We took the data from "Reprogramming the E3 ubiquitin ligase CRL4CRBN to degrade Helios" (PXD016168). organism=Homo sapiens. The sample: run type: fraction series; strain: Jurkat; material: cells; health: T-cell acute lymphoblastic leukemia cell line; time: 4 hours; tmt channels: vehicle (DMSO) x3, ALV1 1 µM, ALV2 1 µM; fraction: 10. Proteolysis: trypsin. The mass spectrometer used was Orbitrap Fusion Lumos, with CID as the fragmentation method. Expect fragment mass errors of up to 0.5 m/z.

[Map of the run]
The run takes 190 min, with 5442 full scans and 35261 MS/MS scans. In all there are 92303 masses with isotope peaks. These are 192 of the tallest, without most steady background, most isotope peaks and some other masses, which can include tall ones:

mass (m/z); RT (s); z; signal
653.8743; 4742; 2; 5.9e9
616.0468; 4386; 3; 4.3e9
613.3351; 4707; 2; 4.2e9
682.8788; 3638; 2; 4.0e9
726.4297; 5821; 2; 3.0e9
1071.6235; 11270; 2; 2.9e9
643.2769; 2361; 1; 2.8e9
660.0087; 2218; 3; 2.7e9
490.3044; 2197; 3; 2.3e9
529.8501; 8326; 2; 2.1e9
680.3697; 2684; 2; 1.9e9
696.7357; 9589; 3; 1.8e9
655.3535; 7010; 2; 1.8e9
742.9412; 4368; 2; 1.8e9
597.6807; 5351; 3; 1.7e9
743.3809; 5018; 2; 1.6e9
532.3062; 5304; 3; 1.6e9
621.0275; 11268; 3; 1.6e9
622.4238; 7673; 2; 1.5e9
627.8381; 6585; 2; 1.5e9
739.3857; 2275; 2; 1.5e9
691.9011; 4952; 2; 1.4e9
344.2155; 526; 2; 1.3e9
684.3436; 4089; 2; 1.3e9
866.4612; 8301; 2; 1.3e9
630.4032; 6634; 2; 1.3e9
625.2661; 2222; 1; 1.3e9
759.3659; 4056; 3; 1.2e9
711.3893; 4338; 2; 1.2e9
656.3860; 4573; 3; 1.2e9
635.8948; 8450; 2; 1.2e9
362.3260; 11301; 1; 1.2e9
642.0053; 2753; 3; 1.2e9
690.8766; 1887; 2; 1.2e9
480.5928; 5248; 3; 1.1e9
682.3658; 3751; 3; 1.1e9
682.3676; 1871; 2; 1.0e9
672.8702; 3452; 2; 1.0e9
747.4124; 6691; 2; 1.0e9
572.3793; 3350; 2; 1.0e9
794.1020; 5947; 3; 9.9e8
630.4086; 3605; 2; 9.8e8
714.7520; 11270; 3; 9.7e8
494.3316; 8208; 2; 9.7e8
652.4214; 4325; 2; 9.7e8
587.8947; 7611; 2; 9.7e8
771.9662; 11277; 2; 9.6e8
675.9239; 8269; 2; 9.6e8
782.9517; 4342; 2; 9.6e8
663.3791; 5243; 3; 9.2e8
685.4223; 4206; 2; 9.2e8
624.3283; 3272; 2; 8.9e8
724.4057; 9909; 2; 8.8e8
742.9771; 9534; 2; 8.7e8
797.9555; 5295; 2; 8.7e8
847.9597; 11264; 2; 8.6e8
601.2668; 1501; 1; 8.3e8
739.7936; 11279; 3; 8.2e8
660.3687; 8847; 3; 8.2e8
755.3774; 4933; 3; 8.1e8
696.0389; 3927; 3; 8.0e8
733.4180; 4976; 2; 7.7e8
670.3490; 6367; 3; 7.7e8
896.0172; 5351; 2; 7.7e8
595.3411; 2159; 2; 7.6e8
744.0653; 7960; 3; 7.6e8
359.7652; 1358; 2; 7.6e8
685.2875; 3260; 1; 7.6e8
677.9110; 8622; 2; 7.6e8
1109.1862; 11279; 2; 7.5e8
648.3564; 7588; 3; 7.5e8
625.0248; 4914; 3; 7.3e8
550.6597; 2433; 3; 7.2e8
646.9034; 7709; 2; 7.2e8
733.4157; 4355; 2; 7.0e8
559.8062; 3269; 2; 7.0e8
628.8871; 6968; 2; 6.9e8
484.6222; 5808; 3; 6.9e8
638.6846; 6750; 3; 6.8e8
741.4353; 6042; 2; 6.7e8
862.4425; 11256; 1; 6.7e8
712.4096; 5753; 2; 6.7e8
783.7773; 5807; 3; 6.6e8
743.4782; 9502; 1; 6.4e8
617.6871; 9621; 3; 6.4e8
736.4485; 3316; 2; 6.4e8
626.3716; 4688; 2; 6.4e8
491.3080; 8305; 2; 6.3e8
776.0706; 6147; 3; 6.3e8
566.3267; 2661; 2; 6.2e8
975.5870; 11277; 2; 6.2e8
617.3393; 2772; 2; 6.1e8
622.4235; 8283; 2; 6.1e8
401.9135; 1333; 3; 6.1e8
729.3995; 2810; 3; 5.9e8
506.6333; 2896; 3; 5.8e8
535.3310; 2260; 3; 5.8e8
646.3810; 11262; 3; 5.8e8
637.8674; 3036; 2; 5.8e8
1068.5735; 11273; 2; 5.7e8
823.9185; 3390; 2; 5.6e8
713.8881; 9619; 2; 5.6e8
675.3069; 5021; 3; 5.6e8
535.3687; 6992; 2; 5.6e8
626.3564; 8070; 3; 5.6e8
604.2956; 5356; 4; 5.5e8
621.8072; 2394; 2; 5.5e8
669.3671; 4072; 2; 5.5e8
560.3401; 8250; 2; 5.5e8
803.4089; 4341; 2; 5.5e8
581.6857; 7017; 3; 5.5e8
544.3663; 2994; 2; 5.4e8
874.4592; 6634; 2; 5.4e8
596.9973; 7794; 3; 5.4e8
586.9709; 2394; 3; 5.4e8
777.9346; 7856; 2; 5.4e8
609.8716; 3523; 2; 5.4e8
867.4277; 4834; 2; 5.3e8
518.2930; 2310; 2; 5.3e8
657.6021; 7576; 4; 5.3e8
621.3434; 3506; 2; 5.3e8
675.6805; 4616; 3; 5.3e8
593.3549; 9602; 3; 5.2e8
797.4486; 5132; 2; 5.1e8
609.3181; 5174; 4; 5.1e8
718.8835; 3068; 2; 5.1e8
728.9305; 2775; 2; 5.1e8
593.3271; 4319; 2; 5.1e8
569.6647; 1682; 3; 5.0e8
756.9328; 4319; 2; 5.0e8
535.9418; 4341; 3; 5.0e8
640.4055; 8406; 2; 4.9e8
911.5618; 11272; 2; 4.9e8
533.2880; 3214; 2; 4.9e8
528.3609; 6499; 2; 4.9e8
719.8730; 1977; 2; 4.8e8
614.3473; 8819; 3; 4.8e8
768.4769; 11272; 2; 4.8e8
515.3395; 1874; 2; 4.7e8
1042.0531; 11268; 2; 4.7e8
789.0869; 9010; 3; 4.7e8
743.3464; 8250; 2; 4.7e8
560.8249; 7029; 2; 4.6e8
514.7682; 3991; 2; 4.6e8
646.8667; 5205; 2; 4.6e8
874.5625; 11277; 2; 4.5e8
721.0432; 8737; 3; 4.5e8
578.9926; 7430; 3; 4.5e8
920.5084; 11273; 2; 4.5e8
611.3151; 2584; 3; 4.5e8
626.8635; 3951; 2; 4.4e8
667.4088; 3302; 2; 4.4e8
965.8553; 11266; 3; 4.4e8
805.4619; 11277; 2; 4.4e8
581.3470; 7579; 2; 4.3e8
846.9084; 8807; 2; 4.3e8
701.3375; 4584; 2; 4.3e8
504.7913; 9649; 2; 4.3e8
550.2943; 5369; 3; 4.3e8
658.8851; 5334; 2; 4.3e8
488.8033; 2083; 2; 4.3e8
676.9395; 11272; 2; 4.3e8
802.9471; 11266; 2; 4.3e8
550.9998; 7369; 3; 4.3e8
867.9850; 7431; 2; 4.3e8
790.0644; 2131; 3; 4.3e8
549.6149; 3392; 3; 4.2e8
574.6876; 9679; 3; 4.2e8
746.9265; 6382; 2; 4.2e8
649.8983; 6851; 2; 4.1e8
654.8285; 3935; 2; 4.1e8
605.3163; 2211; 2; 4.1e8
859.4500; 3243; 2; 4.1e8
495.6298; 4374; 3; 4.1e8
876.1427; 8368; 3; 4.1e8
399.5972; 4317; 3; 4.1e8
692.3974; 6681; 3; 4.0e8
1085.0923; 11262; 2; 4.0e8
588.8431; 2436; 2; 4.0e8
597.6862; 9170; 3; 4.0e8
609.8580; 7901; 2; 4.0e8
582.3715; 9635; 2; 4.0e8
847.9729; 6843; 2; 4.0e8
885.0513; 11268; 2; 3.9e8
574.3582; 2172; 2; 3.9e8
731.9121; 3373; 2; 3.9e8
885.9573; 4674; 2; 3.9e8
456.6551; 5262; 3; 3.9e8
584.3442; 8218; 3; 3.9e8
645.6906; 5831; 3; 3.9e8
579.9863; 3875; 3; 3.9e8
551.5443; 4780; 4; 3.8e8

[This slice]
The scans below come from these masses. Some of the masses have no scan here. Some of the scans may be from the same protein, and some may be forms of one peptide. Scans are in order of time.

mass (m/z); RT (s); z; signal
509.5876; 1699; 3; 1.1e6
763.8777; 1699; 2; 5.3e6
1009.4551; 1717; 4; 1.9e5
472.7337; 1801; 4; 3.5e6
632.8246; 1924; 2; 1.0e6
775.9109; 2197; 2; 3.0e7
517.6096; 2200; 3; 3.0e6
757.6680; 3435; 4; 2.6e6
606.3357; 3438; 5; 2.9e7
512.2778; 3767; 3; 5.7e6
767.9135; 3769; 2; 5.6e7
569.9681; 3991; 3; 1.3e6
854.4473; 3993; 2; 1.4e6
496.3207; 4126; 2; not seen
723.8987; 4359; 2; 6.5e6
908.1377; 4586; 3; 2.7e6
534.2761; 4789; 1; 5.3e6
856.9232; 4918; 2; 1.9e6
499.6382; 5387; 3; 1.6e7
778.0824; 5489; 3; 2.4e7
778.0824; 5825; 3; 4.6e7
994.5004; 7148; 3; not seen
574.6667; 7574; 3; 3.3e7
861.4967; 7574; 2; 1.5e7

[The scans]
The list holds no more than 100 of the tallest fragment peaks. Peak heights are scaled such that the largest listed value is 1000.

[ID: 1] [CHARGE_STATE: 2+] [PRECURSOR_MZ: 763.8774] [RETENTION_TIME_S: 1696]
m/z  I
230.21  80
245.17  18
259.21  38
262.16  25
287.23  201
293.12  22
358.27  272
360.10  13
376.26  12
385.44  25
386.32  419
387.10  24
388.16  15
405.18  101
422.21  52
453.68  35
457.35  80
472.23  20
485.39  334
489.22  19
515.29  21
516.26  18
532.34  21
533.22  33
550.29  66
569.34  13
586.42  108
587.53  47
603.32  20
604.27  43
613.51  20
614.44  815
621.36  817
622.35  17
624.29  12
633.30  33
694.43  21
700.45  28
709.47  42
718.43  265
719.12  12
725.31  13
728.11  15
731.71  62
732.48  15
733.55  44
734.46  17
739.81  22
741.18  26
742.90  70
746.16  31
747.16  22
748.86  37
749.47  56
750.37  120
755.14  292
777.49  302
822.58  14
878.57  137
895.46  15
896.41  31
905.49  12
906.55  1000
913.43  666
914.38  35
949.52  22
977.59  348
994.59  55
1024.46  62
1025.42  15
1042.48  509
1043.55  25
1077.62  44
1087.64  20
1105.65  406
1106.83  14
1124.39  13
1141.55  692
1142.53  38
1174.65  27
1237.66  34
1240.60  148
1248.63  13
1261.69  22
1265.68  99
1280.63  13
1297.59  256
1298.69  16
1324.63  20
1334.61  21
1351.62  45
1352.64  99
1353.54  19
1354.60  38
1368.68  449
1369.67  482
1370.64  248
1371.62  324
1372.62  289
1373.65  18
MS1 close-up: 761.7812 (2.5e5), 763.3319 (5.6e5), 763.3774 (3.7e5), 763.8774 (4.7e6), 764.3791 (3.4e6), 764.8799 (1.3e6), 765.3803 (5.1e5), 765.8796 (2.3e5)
Proposed peptide: (+229.16)-GVVEYEAQC(+57.02)SR (confident, 99%)
From: DNA-directed RNA polymerase III subunit RPC3 (POLR3C, Q9BUI4)
Peaks accounted for: 259.21: a1, 262.16: y2, 287.23: b1, 358.27: a2, 386.32: b2, 405.18: y3-NH3, 422.21: y3, 485.39: b3, 532.34: y4-H2O, 533.22: y4-NH3, 550.29: y4, 586.42: a4, 603.32: y5-H2O, 604.27: y5-NH3, 614.44: b4, 621.36: y5, 622.35: y5+i, 749.47: a5, 750.37: y6, 755.14: p-H2O^2, 777.49: b5, 878.57: a6, 896.41: y7-NH3, 906.55: b6, 913.43: y7, 914.38: y7+i, 977.59: b7, 1024.46: y8-H2O, 1042.48: y8, 1043.55: y8+i, 1077.62: a8, 1087.64: b8-H2O, 1105.65: b8, 1106.83: b8+i, 1141.55: y9, 1142.53: y9+i, 1237.66: a9, 1240.60: y10, 1265.68: b9, 1334.61: b10-H2O, 1352.64: b10, 1353.54: b10+i

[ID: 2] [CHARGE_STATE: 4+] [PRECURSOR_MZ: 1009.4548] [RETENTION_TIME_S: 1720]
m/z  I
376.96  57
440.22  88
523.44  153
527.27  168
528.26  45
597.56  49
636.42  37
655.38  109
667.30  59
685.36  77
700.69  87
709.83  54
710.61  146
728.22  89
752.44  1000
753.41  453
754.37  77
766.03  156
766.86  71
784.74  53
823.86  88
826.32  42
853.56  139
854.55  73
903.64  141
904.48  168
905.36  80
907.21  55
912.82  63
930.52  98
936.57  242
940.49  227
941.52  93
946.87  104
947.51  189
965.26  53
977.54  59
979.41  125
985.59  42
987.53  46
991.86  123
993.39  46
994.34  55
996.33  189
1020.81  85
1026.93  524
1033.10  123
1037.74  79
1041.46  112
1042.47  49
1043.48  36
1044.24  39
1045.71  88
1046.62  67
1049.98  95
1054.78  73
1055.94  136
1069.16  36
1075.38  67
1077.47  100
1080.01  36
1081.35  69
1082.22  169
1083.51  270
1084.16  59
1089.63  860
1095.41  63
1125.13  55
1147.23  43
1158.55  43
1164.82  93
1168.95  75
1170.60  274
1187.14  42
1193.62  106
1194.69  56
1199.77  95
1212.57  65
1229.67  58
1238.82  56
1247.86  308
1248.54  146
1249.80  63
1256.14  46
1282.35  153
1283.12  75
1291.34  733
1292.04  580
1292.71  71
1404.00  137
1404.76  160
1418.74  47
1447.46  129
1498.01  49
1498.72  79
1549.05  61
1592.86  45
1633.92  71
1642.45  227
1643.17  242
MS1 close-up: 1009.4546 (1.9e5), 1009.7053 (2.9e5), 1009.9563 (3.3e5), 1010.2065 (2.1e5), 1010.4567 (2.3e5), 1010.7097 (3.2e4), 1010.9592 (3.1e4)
Proposed peptide: (+229.16)-SHAASTTC(+57.02)PEQMDC(+57.02)SPTASSSASPGASTTSTPGASPAPR (confident, 99%)
From: Midnolin (MIDN, Q504T8)
Peaks accounted for: 440.22: y4, 523.44: b8^2, 527.27: y5, 528.26: y5+i, 636.42: b10^2, 655.38: y7, 700.69: b11^2, 728.22: y16^2, 752.44: y8, 753.41: y8+i, 766.03: b12^2, 823.86: b13^2, 853.56: y9, 854.55: y9+i, 903.64: b14^2, 940.49: y10, 941.52: y10+i, 946.87: b15^2, 1041.46: y11, 1042.47: y11+i, 1125.13: b19^2, 1229.67: y13, 1247.86: b22^2, 1291.34: b23^2, 1404.00: b26^2, 1447.46: y30^2 or b27^2, 1642.45: b31^2

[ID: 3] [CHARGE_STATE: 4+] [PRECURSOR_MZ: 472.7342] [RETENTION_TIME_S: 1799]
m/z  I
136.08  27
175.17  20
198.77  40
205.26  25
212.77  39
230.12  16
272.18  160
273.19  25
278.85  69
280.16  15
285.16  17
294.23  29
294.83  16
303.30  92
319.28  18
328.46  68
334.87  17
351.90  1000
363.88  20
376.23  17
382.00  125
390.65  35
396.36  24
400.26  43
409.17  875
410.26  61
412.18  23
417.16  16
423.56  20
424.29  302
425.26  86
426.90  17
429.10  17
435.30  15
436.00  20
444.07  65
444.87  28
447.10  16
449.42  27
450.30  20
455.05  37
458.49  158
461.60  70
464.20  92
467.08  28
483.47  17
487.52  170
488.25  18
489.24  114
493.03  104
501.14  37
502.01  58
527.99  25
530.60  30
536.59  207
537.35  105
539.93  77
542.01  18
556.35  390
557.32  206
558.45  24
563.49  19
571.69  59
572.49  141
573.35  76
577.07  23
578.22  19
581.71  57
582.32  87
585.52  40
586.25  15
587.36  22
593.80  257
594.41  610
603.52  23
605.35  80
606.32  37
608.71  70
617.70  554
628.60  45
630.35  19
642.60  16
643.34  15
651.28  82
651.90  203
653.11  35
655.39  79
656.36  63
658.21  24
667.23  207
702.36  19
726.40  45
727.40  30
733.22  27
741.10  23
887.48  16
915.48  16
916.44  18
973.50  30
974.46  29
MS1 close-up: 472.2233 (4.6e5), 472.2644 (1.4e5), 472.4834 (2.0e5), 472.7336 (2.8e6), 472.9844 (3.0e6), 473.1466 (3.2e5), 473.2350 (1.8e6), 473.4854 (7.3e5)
Proposed peptide: (+229.16)-GHYN(+0.98)NVSC(+57.02)AVFHPR (confident, 98%)
From: Coatomer subunit alpha (COPA, P53621)
Peaks accounted for: 136.08: immonium Y, 175.17: y1, 272.18: y2, 351.90: b4^2, 409.17: y3, 410.26: y3+i, 424.29: b2, 425.26: b2+i, 458.49: b6^2, 487.52: y8^2, 489.24: y12^3, 493.03: b7-H2O^2, 536.59: y9^2, 556.35: y4, 587.36: b3, 593.80: y10^2, 617.70: b9^2, 651.28: y11^2, 655.39: y5, 667.23: b10^2, 726.40: y6, 973.50: y8

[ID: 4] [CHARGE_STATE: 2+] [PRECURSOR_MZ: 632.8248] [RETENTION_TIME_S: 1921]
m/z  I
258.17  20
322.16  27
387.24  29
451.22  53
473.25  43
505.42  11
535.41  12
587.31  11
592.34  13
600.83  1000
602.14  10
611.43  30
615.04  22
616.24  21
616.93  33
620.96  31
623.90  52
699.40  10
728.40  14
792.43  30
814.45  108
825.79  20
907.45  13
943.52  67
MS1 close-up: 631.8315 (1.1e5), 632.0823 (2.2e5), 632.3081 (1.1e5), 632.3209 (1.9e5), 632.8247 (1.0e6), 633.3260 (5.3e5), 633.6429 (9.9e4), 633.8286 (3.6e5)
Proposed peptide: (+229.16)-QDILDEM(+15.99)R (confident, 99%)
From: Protein enabled homolog (ENAH, Q8N8S7)
Peaks accounted for: 322.16: y2, 451.22: y3, 473.25: b2, 623.90: p-H2O^2, 699.40: b4, 792.43: y6, 814.45: b5, 943.52: b6

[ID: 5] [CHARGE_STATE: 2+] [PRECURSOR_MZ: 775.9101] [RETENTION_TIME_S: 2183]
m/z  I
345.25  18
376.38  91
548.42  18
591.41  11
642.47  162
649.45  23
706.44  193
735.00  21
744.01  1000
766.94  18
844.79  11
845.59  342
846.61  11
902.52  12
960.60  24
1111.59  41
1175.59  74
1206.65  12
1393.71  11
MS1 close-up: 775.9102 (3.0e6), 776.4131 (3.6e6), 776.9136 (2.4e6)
Proposed peptide: (+229.16)-DM(+15.99)VDPVTGDK(+229.16) (confident, 99%)
From: Nitric oxide synthase-interacting protein (NOSIP, Q9Y314)
Peaks accounted for: 345.25: b1, 376.38: y1, 548.42: y3, 591.41: b3, 649.45: y4, 706.44: b4, 845.59: y6, 846.61: y6+i, 902.52: b6, 960.60: y7, 1175.59: b9

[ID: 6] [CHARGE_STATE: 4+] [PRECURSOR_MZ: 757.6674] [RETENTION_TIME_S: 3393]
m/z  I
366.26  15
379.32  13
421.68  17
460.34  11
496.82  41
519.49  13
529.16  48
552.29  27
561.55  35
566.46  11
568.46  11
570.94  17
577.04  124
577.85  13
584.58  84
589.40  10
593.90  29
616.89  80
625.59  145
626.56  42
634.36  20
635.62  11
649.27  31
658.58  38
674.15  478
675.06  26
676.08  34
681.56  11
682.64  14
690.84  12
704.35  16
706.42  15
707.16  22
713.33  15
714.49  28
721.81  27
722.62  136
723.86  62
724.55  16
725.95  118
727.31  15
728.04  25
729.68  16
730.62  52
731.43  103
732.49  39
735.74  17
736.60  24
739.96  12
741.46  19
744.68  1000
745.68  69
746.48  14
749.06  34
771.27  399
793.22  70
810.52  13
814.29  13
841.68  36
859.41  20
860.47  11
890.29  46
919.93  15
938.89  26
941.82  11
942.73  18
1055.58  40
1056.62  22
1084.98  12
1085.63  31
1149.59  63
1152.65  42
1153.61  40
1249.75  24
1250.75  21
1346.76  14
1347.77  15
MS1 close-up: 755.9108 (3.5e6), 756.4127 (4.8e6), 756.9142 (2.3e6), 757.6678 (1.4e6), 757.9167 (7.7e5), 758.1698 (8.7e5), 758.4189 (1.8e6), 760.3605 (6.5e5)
Proposed peptide: (+229.16)-TEEQGIPRPLHPPPPPPVQPPQHPR (confident, 99%)
From: Apoptotic chromatin condensation inducer in the nucleus (ACIN1, Q9UKV3)
Peaks accounted for: 577.04: y10^2, 625.59: y11^2, 634.36: y5, 674.15: y12^2, 676.08: b10^2, 722.62: y13^2, 731.43: y6, 732.49: y6+i, 744.68: b11^2, 771.27: y14^2 or y21^3, 841.68: b13^2, 859.41: y7, 860.47: y7+i, 890.29: b14^2, 1055.58: y9, 1056.62: y9+i, 1152.65: y10, 1249.75: y11, 1250.75: y11+i

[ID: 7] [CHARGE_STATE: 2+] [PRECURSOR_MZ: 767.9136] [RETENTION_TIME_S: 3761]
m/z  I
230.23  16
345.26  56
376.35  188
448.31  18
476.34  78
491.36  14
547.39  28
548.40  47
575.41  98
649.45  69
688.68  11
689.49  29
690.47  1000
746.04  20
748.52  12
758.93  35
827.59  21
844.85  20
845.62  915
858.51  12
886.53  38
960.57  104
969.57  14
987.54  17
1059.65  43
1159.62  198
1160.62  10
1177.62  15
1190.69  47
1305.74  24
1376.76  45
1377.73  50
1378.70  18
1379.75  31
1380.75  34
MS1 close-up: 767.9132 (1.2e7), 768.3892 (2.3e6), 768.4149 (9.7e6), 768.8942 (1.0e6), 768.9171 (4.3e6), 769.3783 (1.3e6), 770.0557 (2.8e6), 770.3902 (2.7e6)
Against scan 5, the neutral mass is about 15.99 Da lighter. Shared peaks include scan 5's b1, y1, y3, y4, y6 and y7. Shifted by that mass: scan 5's b3 to 575.41, b4 to 690.47, b6 to 886.53, b9 to 1159.62.
Proposed peptide: (+229.16)-DMVDPVTGDK(+229.16) (confident, 99%)
From: Nitric oxide synthase-interacting protein (NOSIP, Q9Y314)
Peaks accounted for: 345.26: b1, 376.35: y1, 448.31: a2, 476.34: b2, 491.36: y2, 547.39: a3, 548.40: y3, 575.41: b3, 649.45: y4, 690.47: b4, 758.93: p-H2O^2, 827.59: y6-H2O, 845.62: y6, 886.53: b6, 960.57: y7, 969.57: b7-H2O, 987.54: b7, 1059.65: y8, 1159.62: b9, 1160.62: b9+i, 1190.69: y9

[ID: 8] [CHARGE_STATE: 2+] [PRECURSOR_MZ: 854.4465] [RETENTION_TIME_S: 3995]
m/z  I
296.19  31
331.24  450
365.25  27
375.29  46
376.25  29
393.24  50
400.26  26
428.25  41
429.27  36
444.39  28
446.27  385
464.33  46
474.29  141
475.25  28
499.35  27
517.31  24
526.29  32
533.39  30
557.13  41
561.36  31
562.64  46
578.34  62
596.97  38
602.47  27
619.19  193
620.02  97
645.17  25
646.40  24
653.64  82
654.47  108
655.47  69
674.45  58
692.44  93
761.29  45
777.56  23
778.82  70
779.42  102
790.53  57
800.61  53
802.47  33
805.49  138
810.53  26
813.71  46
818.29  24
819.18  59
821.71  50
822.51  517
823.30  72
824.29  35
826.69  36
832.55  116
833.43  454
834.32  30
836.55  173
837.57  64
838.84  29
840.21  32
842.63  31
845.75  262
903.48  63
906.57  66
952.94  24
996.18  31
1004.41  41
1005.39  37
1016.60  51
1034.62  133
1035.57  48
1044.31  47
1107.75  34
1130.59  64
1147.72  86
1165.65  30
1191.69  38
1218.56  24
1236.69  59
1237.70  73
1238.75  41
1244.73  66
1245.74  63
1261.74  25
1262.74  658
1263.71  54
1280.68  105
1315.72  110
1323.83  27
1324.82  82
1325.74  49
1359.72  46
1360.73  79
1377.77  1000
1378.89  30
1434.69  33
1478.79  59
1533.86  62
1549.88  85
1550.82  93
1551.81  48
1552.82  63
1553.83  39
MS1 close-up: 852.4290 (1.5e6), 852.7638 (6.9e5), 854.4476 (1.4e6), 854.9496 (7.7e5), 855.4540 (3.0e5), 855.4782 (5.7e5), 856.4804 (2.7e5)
Proposed peptide: (+229.16)-YANNLTQLDN(+0.98)GVR (confident, 99%)
From: Ubiquitin carboxyl-terminal hydrolase 13 (USP13, Q92995)
Peaks accounted for: 331.24: y3, 365.25: a1, 393.24: b1, 428.25: y4-H2O, 446.27: y4, 464.33: b2, 578.34: b3, 692.44: b4, 777.56: a5, 802.47: y7, 805.49: b5, 845.75: p-H2O^2, 903.48: y8, 906.57: b6, 1034.62: b7, 1035.57: b7+i, 1147.72: b8, 1262.74: b9, 1263.71: b9+i, 1315.72: y12, 1359.72: b10-H2O, 1360.73: b10-NH3, 1377.77: b10, 1378.89: b10+i, 1434.69: b11, 1533.86: b12

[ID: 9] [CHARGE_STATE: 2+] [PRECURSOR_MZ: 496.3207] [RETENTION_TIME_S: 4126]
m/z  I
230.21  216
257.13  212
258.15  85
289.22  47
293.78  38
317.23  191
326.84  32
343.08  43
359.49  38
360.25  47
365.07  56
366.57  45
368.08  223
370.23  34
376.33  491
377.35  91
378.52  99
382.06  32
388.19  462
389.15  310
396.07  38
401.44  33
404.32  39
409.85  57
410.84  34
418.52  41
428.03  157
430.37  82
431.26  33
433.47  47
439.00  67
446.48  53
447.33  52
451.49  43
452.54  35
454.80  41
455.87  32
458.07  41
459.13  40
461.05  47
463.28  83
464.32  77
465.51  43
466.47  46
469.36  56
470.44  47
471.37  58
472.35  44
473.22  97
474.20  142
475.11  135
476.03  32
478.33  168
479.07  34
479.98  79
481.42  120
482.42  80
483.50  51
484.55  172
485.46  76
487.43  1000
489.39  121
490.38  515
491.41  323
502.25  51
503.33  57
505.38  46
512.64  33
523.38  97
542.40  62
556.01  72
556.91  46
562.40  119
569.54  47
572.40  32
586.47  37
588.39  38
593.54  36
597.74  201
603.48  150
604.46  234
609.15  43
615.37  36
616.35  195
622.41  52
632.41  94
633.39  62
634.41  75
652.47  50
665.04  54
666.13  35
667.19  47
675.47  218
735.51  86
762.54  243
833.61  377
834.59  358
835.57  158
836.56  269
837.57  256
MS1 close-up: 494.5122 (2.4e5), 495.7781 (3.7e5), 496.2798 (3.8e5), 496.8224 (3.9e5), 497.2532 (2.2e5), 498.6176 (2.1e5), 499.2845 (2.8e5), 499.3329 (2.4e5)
Proposed peptide: no peptide assigned

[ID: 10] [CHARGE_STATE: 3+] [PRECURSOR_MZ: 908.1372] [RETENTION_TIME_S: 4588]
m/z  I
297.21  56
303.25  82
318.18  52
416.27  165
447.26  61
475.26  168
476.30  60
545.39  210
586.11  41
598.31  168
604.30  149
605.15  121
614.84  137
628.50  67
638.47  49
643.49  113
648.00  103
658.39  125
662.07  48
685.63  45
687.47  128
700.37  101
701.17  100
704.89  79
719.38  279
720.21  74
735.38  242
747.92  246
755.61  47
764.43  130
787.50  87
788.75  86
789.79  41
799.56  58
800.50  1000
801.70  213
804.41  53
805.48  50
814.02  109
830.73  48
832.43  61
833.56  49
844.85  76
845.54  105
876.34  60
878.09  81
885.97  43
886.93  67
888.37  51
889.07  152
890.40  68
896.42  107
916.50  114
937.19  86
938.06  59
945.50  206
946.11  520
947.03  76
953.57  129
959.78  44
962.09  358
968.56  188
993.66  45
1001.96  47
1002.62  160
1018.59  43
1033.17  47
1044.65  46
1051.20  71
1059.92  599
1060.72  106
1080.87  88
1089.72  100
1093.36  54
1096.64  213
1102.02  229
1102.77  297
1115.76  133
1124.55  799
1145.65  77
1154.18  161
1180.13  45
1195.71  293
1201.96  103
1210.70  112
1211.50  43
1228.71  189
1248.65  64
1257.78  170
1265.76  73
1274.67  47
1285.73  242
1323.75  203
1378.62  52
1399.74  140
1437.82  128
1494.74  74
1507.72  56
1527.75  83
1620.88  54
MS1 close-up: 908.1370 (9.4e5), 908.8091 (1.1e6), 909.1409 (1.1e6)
Proposed peptide: (+229.16)-QNSQLPAQVQNGPSQEELEIQR (confident, 98%)
From: Protein enabled homolog (ENAH, Q8N8S7)
Peaks accounted for: 303.25: y2, 416.27: y3, 545.39: y4, 614.84: y10^2, 643.49: y11^2, 658.39: y5, 687.47: b4, 700.37: y12^2, 719.38: b11^2, 747.92: b12^2, 764.43: y13^2, 787.50: y6, 800.50: b5, 801.70: b5+i, 814.02: y14^2, 878.09: y15^2, 916.50: y7, 962.09: y17^2, 968.56: b7 or b16^2, 1018.59: y18^2, 1033.17: b17^2, 1044.65: y8, 1089.72: b18^2, 1096.64: b8, 1154.18: b19^2, 1195.71: b9, 1210.70: b20^2 or y10-H2O, 1228.71: y10, 1265.76: b21-H2O^2, 1274.67: b21^2, 1285.73: y11, 1323.75: b10, 1399.74: y12, 1437.82: b11, 1494.74: b12, 1527.75: y13

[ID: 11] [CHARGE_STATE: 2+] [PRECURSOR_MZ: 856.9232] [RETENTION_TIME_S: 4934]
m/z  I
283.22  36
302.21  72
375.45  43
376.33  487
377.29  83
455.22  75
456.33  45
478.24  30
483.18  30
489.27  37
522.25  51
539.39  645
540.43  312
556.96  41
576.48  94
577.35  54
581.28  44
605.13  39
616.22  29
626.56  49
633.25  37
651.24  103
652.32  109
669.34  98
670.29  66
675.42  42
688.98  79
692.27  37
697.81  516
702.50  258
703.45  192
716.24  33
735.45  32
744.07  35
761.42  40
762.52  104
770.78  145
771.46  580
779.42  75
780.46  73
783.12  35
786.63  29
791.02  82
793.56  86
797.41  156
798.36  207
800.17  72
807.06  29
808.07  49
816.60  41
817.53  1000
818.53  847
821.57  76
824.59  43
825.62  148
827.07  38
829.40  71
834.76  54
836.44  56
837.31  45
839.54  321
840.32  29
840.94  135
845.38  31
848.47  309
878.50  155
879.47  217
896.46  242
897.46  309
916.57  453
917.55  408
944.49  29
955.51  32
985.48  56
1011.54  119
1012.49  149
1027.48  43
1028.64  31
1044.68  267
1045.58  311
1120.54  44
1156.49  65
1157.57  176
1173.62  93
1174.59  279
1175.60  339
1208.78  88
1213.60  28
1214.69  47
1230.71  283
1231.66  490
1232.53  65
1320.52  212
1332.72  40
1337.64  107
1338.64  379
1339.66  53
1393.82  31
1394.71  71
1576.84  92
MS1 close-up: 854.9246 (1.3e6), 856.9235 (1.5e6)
Proposed peptide: ATFYGEQVDYYK(+229.16) (confident, 99%)
From: Ras GTPase-activating-like protein IQGAP1 (IQGAP1, P46940)
Peaks accounted for: 302.21: b3-H2O, 376.33: y1, 377.29: y1+i, 455.22: a4, 483.18: b4, 539.39: y2, 540.43: y2+i, 669.34: b6, 697.81: y9^2, 702.50: y3, 779.42: b7-H2O, 797.41: b7, 817.53: y4, 821.57: y11^2, 878.50: b8-H2O, 879.47: b8-NH3, 896.46: b8, 916.57: y5, 1011.54: b9, 1044.68: y6, 1156.49: b10-H2O, 1157.57: b10-NH3, 1173.62: y7, 1174.59: b10, 1213.60: y8-NH3, 1230.71: y8, 1337.64: b11, 1393.82: y9

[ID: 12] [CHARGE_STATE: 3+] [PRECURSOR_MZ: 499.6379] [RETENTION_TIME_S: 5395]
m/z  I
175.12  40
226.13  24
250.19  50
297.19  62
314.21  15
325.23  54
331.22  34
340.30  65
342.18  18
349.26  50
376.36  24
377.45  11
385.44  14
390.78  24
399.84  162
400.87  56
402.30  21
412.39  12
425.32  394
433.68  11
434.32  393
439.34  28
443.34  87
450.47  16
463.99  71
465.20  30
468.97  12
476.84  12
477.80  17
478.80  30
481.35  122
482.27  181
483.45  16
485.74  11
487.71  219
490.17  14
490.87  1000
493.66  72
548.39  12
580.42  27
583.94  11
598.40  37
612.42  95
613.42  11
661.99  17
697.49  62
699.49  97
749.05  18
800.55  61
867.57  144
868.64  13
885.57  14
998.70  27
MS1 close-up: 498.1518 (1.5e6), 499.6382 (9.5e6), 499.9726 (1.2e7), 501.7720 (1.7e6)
Proposed peptide: (+229.16)-APVTVTSLPAGVR (confident, 99%)
From: Host cell factor 1 (HCFC1, P51610)
Peaks accounted for: 175.12: y1, 250.19: y5^2, 331.22: y3, 390.78: b6-H2O^2, 399.84: b6^2, 402.30: y4, 434.32: b7-H2O^2, 443.34: b7^2, 481.35: y5-H2O, 482.27: y5-NH3, 483.45: y5-NH3+i, 490.87: b8-H2O^2, 493.66: p-H2O^3, 580.42: b4-H2O, 598.40: b4, 612.42: y6, 613.42: y6+i, 697.49: b5, 699.49: y7, 800.55: y8, 867.57: b7-H2O, 868.64: b7-H2O+i, 885.57: b7, 998.70: b8

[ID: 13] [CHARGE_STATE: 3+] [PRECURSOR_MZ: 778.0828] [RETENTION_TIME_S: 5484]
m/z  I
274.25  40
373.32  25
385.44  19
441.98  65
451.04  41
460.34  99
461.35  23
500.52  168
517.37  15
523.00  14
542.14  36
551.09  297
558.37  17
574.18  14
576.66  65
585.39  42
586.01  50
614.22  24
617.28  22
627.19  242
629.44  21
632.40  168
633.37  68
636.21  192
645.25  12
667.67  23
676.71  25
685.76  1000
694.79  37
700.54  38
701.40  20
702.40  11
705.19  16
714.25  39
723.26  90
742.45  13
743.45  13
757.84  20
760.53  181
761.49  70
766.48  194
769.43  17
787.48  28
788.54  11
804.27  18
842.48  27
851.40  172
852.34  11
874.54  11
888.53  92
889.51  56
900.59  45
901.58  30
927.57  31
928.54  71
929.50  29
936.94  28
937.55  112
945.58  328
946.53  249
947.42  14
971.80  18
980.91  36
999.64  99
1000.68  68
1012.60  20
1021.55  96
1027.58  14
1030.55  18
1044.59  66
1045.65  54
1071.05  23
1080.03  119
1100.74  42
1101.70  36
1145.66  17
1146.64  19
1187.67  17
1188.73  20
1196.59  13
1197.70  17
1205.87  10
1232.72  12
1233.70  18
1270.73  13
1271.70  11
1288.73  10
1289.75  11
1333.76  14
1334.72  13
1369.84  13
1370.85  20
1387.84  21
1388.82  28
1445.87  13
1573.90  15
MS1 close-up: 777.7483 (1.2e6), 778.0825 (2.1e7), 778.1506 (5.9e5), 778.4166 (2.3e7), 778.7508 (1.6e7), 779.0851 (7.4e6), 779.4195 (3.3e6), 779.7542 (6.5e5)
Proposed peptide: (+229.16)-QEAAASLVTSTVGQQN(+0.98)GSVVR (probable, 95%)
From: Host cell factor 1 (HCFC1, P51610)
Peaks accounted for: 274.25: y2, 373.32: y3, 460.34: y4, 461.35: y4+i, 500.52: b8^2, 551.09: b9^2, 585.39: b10-H2O^2, 629.44: b4, 632.40: y6, 633.37: y6+i, 636.21: b11-H2O^2, 667.67: y13^2, 685.76: b12-H2O^2, 700.54: b5, 701.40: b5+i, 723.26: b13^2, 760.53: y7, 761.49: y7+i, 787.48: b6, 788.54: b6+i, 851.40: b15^2, 888.53: y8, 889.51: y8+i, 900.59: b7, 901.58: b7+i, 927.57: y9-H2O, 936.94: b17^2, 945.58: y9, 946.53: y9+i, 999.64: b8, 1000.68: b8+i, 1044.59: y10, 1045.65: y10+i, 1080.03: b20^2, 1100.74: b9, 1101.70: b9+i, 1145.66: y11, 1187.67: b10, 1232.72: y12, 1288.73: b11, 1333.76: y13, 1334.72: y13+i, 1387.84: b12

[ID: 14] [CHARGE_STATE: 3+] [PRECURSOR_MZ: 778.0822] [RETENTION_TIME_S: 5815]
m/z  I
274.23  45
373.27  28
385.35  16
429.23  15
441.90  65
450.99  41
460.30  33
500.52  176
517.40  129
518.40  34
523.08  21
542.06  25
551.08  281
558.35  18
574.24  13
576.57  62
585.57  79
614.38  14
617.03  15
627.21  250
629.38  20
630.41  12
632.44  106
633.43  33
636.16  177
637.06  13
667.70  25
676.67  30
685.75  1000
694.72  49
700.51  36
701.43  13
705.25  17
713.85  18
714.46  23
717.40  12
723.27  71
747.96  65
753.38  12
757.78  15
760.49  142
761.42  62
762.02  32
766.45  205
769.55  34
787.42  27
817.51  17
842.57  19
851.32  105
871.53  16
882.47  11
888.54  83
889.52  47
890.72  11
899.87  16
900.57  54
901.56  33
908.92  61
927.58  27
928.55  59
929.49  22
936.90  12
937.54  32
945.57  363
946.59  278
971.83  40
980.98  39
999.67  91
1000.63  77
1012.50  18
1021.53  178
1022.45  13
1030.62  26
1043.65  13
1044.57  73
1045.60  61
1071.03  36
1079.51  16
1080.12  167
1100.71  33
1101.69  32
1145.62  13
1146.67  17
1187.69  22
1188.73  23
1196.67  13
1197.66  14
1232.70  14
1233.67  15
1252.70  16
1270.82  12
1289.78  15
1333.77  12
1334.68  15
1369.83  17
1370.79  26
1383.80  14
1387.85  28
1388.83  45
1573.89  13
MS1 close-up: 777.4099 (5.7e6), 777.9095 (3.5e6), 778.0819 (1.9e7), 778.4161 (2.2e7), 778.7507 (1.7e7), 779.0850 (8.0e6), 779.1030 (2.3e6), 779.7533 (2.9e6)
Same precursor as scan 13, but 6 min later. Shared peaks include that scan's y6, y7, y8, y9, y10, y12, y13 and y13^2.
Proposed peptide: (+229.16)-QEAAASLVTSTVGQQN(+0.98)GSVVR (confident, 98%)
From: Host cell factor 1 (HCFC1, P51610)
Peaks accounted for: 274.23: y2, 373.27: y3, 460.30: y4, 500.52: b8^2, 517.40: y5, 518.40: y5+i, 523.08: y10^2, 551.08: b9^2, 585.57: b10-H2O^2, 632.44: y6, 633.43: y6+i, 636.16: b11-H2O^2, 667.70: y13^2, 685.75: b12-H2O^2, 694.72: b12^2, 700.51: b5, 701.43: b5+i, 760.49: y7, 761.42: y7+i, 769.55: b6-H2O, 787.42: b6, 851.32: b15^2, 888.54: y8, 889.52: y8+i, 900.57: b7, 901.56: b7+i, 927.58: y9-H2O, 945.57: y9, 946.59: y9+i, 999.67: b8, 1044.57: y10, 1045.60: y10+i, 1100.71: b9, 1187.69: b10, 1232.70: y12, 1333.77: y13, 1370.79: b12-NH3, 1387.85: b12

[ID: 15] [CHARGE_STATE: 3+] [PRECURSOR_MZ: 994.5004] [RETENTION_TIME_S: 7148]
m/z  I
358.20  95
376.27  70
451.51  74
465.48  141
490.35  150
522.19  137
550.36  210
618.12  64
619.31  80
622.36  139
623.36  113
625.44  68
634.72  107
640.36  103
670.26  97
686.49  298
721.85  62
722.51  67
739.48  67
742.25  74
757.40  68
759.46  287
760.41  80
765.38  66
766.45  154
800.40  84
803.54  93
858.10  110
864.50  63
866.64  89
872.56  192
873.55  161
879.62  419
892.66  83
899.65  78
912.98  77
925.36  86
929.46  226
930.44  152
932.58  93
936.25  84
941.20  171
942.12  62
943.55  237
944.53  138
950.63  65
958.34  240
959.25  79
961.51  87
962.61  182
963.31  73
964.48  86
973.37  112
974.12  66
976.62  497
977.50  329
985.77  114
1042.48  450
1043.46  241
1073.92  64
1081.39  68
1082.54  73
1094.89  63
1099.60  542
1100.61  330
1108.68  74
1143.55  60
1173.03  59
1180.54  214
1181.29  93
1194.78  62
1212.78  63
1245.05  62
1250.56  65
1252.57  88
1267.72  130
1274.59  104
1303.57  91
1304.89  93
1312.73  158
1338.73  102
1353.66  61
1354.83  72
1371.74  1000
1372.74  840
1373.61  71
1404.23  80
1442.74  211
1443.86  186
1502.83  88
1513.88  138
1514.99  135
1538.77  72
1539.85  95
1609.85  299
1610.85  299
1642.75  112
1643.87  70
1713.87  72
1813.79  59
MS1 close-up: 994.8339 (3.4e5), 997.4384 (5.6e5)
Proposed peptide: (+229.16)-GAPGGAC(+57.02)ELGPAAEAAPMSLAIHSTTGTR with an M+1 precursor (confident, 99%)
From: Midnolin (MIDN, Q504T8)
Peaks accounted for: 358.20: b2, 550.36: b10^2, 622.36: y6, 640.36: b6, 686.49: y13^2, 757.40: y15^2, 759.46: y7, 760.41: y7+i, 800.40: b7, 872.56: y8, 929.46: b8, 930.44: b8+i, 932.58: y19-H2O^2, 943.55: y9, 944.53: y9+i, 1042.48: b9, 1043.46: b9+i, 1099.60: b10, 1100.61: b10+i, 1143.55: y11, 1180.54: b23^2, 1267.72: b12, 1274.59: y12 or b25^2, 1338.73: b13, 1371.74: y13, 1372.74: y13+i, 1442.74: y14, 1443.86: y14+i, 1513.88: y15, 1514.99: y15+i, 1538.77: b15, 1609.85: b16, 1610.85: b16+i, 1642.75: y16, 1643.87: y16+i, 1713.87: y17

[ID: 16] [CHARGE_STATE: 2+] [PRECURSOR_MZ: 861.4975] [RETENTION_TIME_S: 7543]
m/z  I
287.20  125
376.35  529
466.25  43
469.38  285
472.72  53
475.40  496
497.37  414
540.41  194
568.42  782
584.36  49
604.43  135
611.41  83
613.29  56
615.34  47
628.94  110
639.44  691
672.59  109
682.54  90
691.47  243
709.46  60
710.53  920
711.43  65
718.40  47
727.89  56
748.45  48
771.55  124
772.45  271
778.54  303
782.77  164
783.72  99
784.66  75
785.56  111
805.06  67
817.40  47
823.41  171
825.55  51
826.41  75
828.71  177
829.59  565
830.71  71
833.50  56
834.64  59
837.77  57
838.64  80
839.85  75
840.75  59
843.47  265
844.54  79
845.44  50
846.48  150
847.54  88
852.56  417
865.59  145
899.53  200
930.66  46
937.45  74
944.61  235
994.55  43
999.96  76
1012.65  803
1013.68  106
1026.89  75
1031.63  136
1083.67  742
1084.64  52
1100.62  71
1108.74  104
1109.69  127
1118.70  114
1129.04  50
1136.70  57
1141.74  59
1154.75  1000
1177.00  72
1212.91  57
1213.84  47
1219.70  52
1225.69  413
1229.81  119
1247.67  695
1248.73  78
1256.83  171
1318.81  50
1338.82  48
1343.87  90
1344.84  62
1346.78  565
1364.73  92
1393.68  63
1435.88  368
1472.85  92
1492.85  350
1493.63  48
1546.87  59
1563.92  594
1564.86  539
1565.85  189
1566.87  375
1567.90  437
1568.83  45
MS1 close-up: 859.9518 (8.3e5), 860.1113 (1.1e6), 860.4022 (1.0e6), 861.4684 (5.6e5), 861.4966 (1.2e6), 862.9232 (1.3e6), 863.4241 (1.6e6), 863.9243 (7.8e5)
Proposed peptide: (+229.16)-GPLAAAFSSSEVK(+229.16) (confident, 99%)
From: Centromere/kinetochore protein zw10 homolog (ZW10, O43264)
Peaks accounted for: 287.20: b1, 376.35: y1, 469.38: a3, 475.40: y2, 497.37: b3, 540.41: a4, 568.42: b4, 604.43: y3, 611.41: a5, 639.44: b5, 682.54: a6, 691.47: y4, 710.53: b6, 711.43: b6+i, 778.54: y5, 852.56: p-H2O^2, 865.59: y6, 944.61: b8, 994.55: y7-H2O, 1012.65: y7, 1013.68: y7+i, 1031.63: b9, 1083.67: y8, 1084.64: y8+i, 1100.62: b10-H2O, 1118.70: b10, 1136.70: y9-H2O, 1154.75: y9, 1219.70: a11, 1225.69: y10, 1247.67: b11, 1248.73: b11+i, 1318.81: a12, 1338.82: y11, 1346.78: b12, 1435.88: y12

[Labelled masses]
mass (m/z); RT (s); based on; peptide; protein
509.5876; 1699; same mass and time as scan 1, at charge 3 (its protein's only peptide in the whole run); (+229.16)-GVVEYEAQC(+57.02)SR; POLR3C (rests on one peptide)
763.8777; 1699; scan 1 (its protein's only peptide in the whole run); (+229.16)-GVVEYEAQC(+57.02)SR; POLR3C (rests on one peptide)
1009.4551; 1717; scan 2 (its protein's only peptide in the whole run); (+229.16)-SHAASTTC(+57.02)PEQMDC(+57.02)SPTASSSASPGASTTSTPGASPAPR; MIDN (rests on one peptide)
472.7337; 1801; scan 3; (+229.16)-GHYN(+0.98)NVSC(+57.02)AVFHPR; COPA
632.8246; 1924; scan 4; (+229.16)-QDILDEM(+15.99)R; ENAH
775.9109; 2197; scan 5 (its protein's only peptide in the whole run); (+229.16)-DM(+15.99)VDPVTGDK(+229.16); NOSIP (rests on one peptide)
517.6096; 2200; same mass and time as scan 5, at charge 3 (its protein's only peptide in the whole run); (+229.16)-DM(+15.99)VDPVTGDK(+229.16); NOSIP (rests on one peptide)
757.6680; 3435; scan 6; (+229.16)-TEEQGIPRPLHPPPPPPVQPPQHPR; ACIN1
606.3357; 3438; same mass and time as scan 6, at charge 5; (+229.16)-TEEQGIPRPLHPPPPPPVQPPQHPR; ACIN1
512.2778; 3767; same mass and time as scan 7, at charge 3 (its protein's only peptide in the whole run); (+229.16)-DMVDPVTGDK(+229.16); NOSIP (rests on one peptide)
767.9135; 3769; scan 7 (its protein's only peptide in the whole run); (+229.16)-DMVDPVTGDK(+229.16); NOSIP (rests on one peptide)
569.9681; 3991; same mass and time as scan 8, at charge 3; (+229.16)-YANNLTQLDN(+0.98)GVR; USP13
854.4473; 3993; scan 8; (+229.16)-YANNLTQLDN(+0.98)GVR; USP13
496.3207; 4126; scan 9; unknown; -
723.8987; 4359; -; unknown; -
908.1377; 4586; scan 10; (+229.16)-QNSQLPAQVQNGPSQEELEIQR; ENAH
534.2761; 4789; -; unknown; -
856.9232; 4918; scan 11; ATFYGEQVDYYK(+229.16); IQGAP1
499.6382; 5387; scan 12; (+229.16)-APVTVTSLPAGVR; HCFC1
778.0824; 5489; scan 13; (+229.16)-QEAAASLVTSTVGQQN(+0.98)GSVVR; HCFC1
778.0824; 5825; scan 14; (+229.16)-QEAAASLVTSTVGQQN(+0.98)GSVVR; HCFC1
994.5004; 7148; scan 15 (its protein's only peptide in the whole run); (+229.16)-GAPGGAC(+57.02)ELGPAAEAAPMSLAIHSTTGTR with an M+1 precursor; MIDN (rests on one peptide)
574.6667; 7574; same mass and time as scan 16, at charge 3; (+229.16)-GPLAAAFSSSEVK(+229.16); ZW10
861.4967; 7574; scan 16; (+229.16)-GPLAAAFSSSEVK(+229.16); ZW10

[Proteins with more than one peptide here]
- Scans 2 and 15: 2 peptides of Midnolin (MIDN, Q504T8). These scans cover residues 14-42 and 223-261 of its 468 residues.
- Scans 4 and 10: 2 peptides of Protein enabled homolog (ENAH, Q8N8S7). These scans cover residues 123-144 and 560-567 of its 591 residues.
- Scans 12, 13 and 14: 2 peptides of Host cell factor 1 (HCFC1, P51610). These scans cover residues 512-524 and 1053-1073 of its 2035 residues.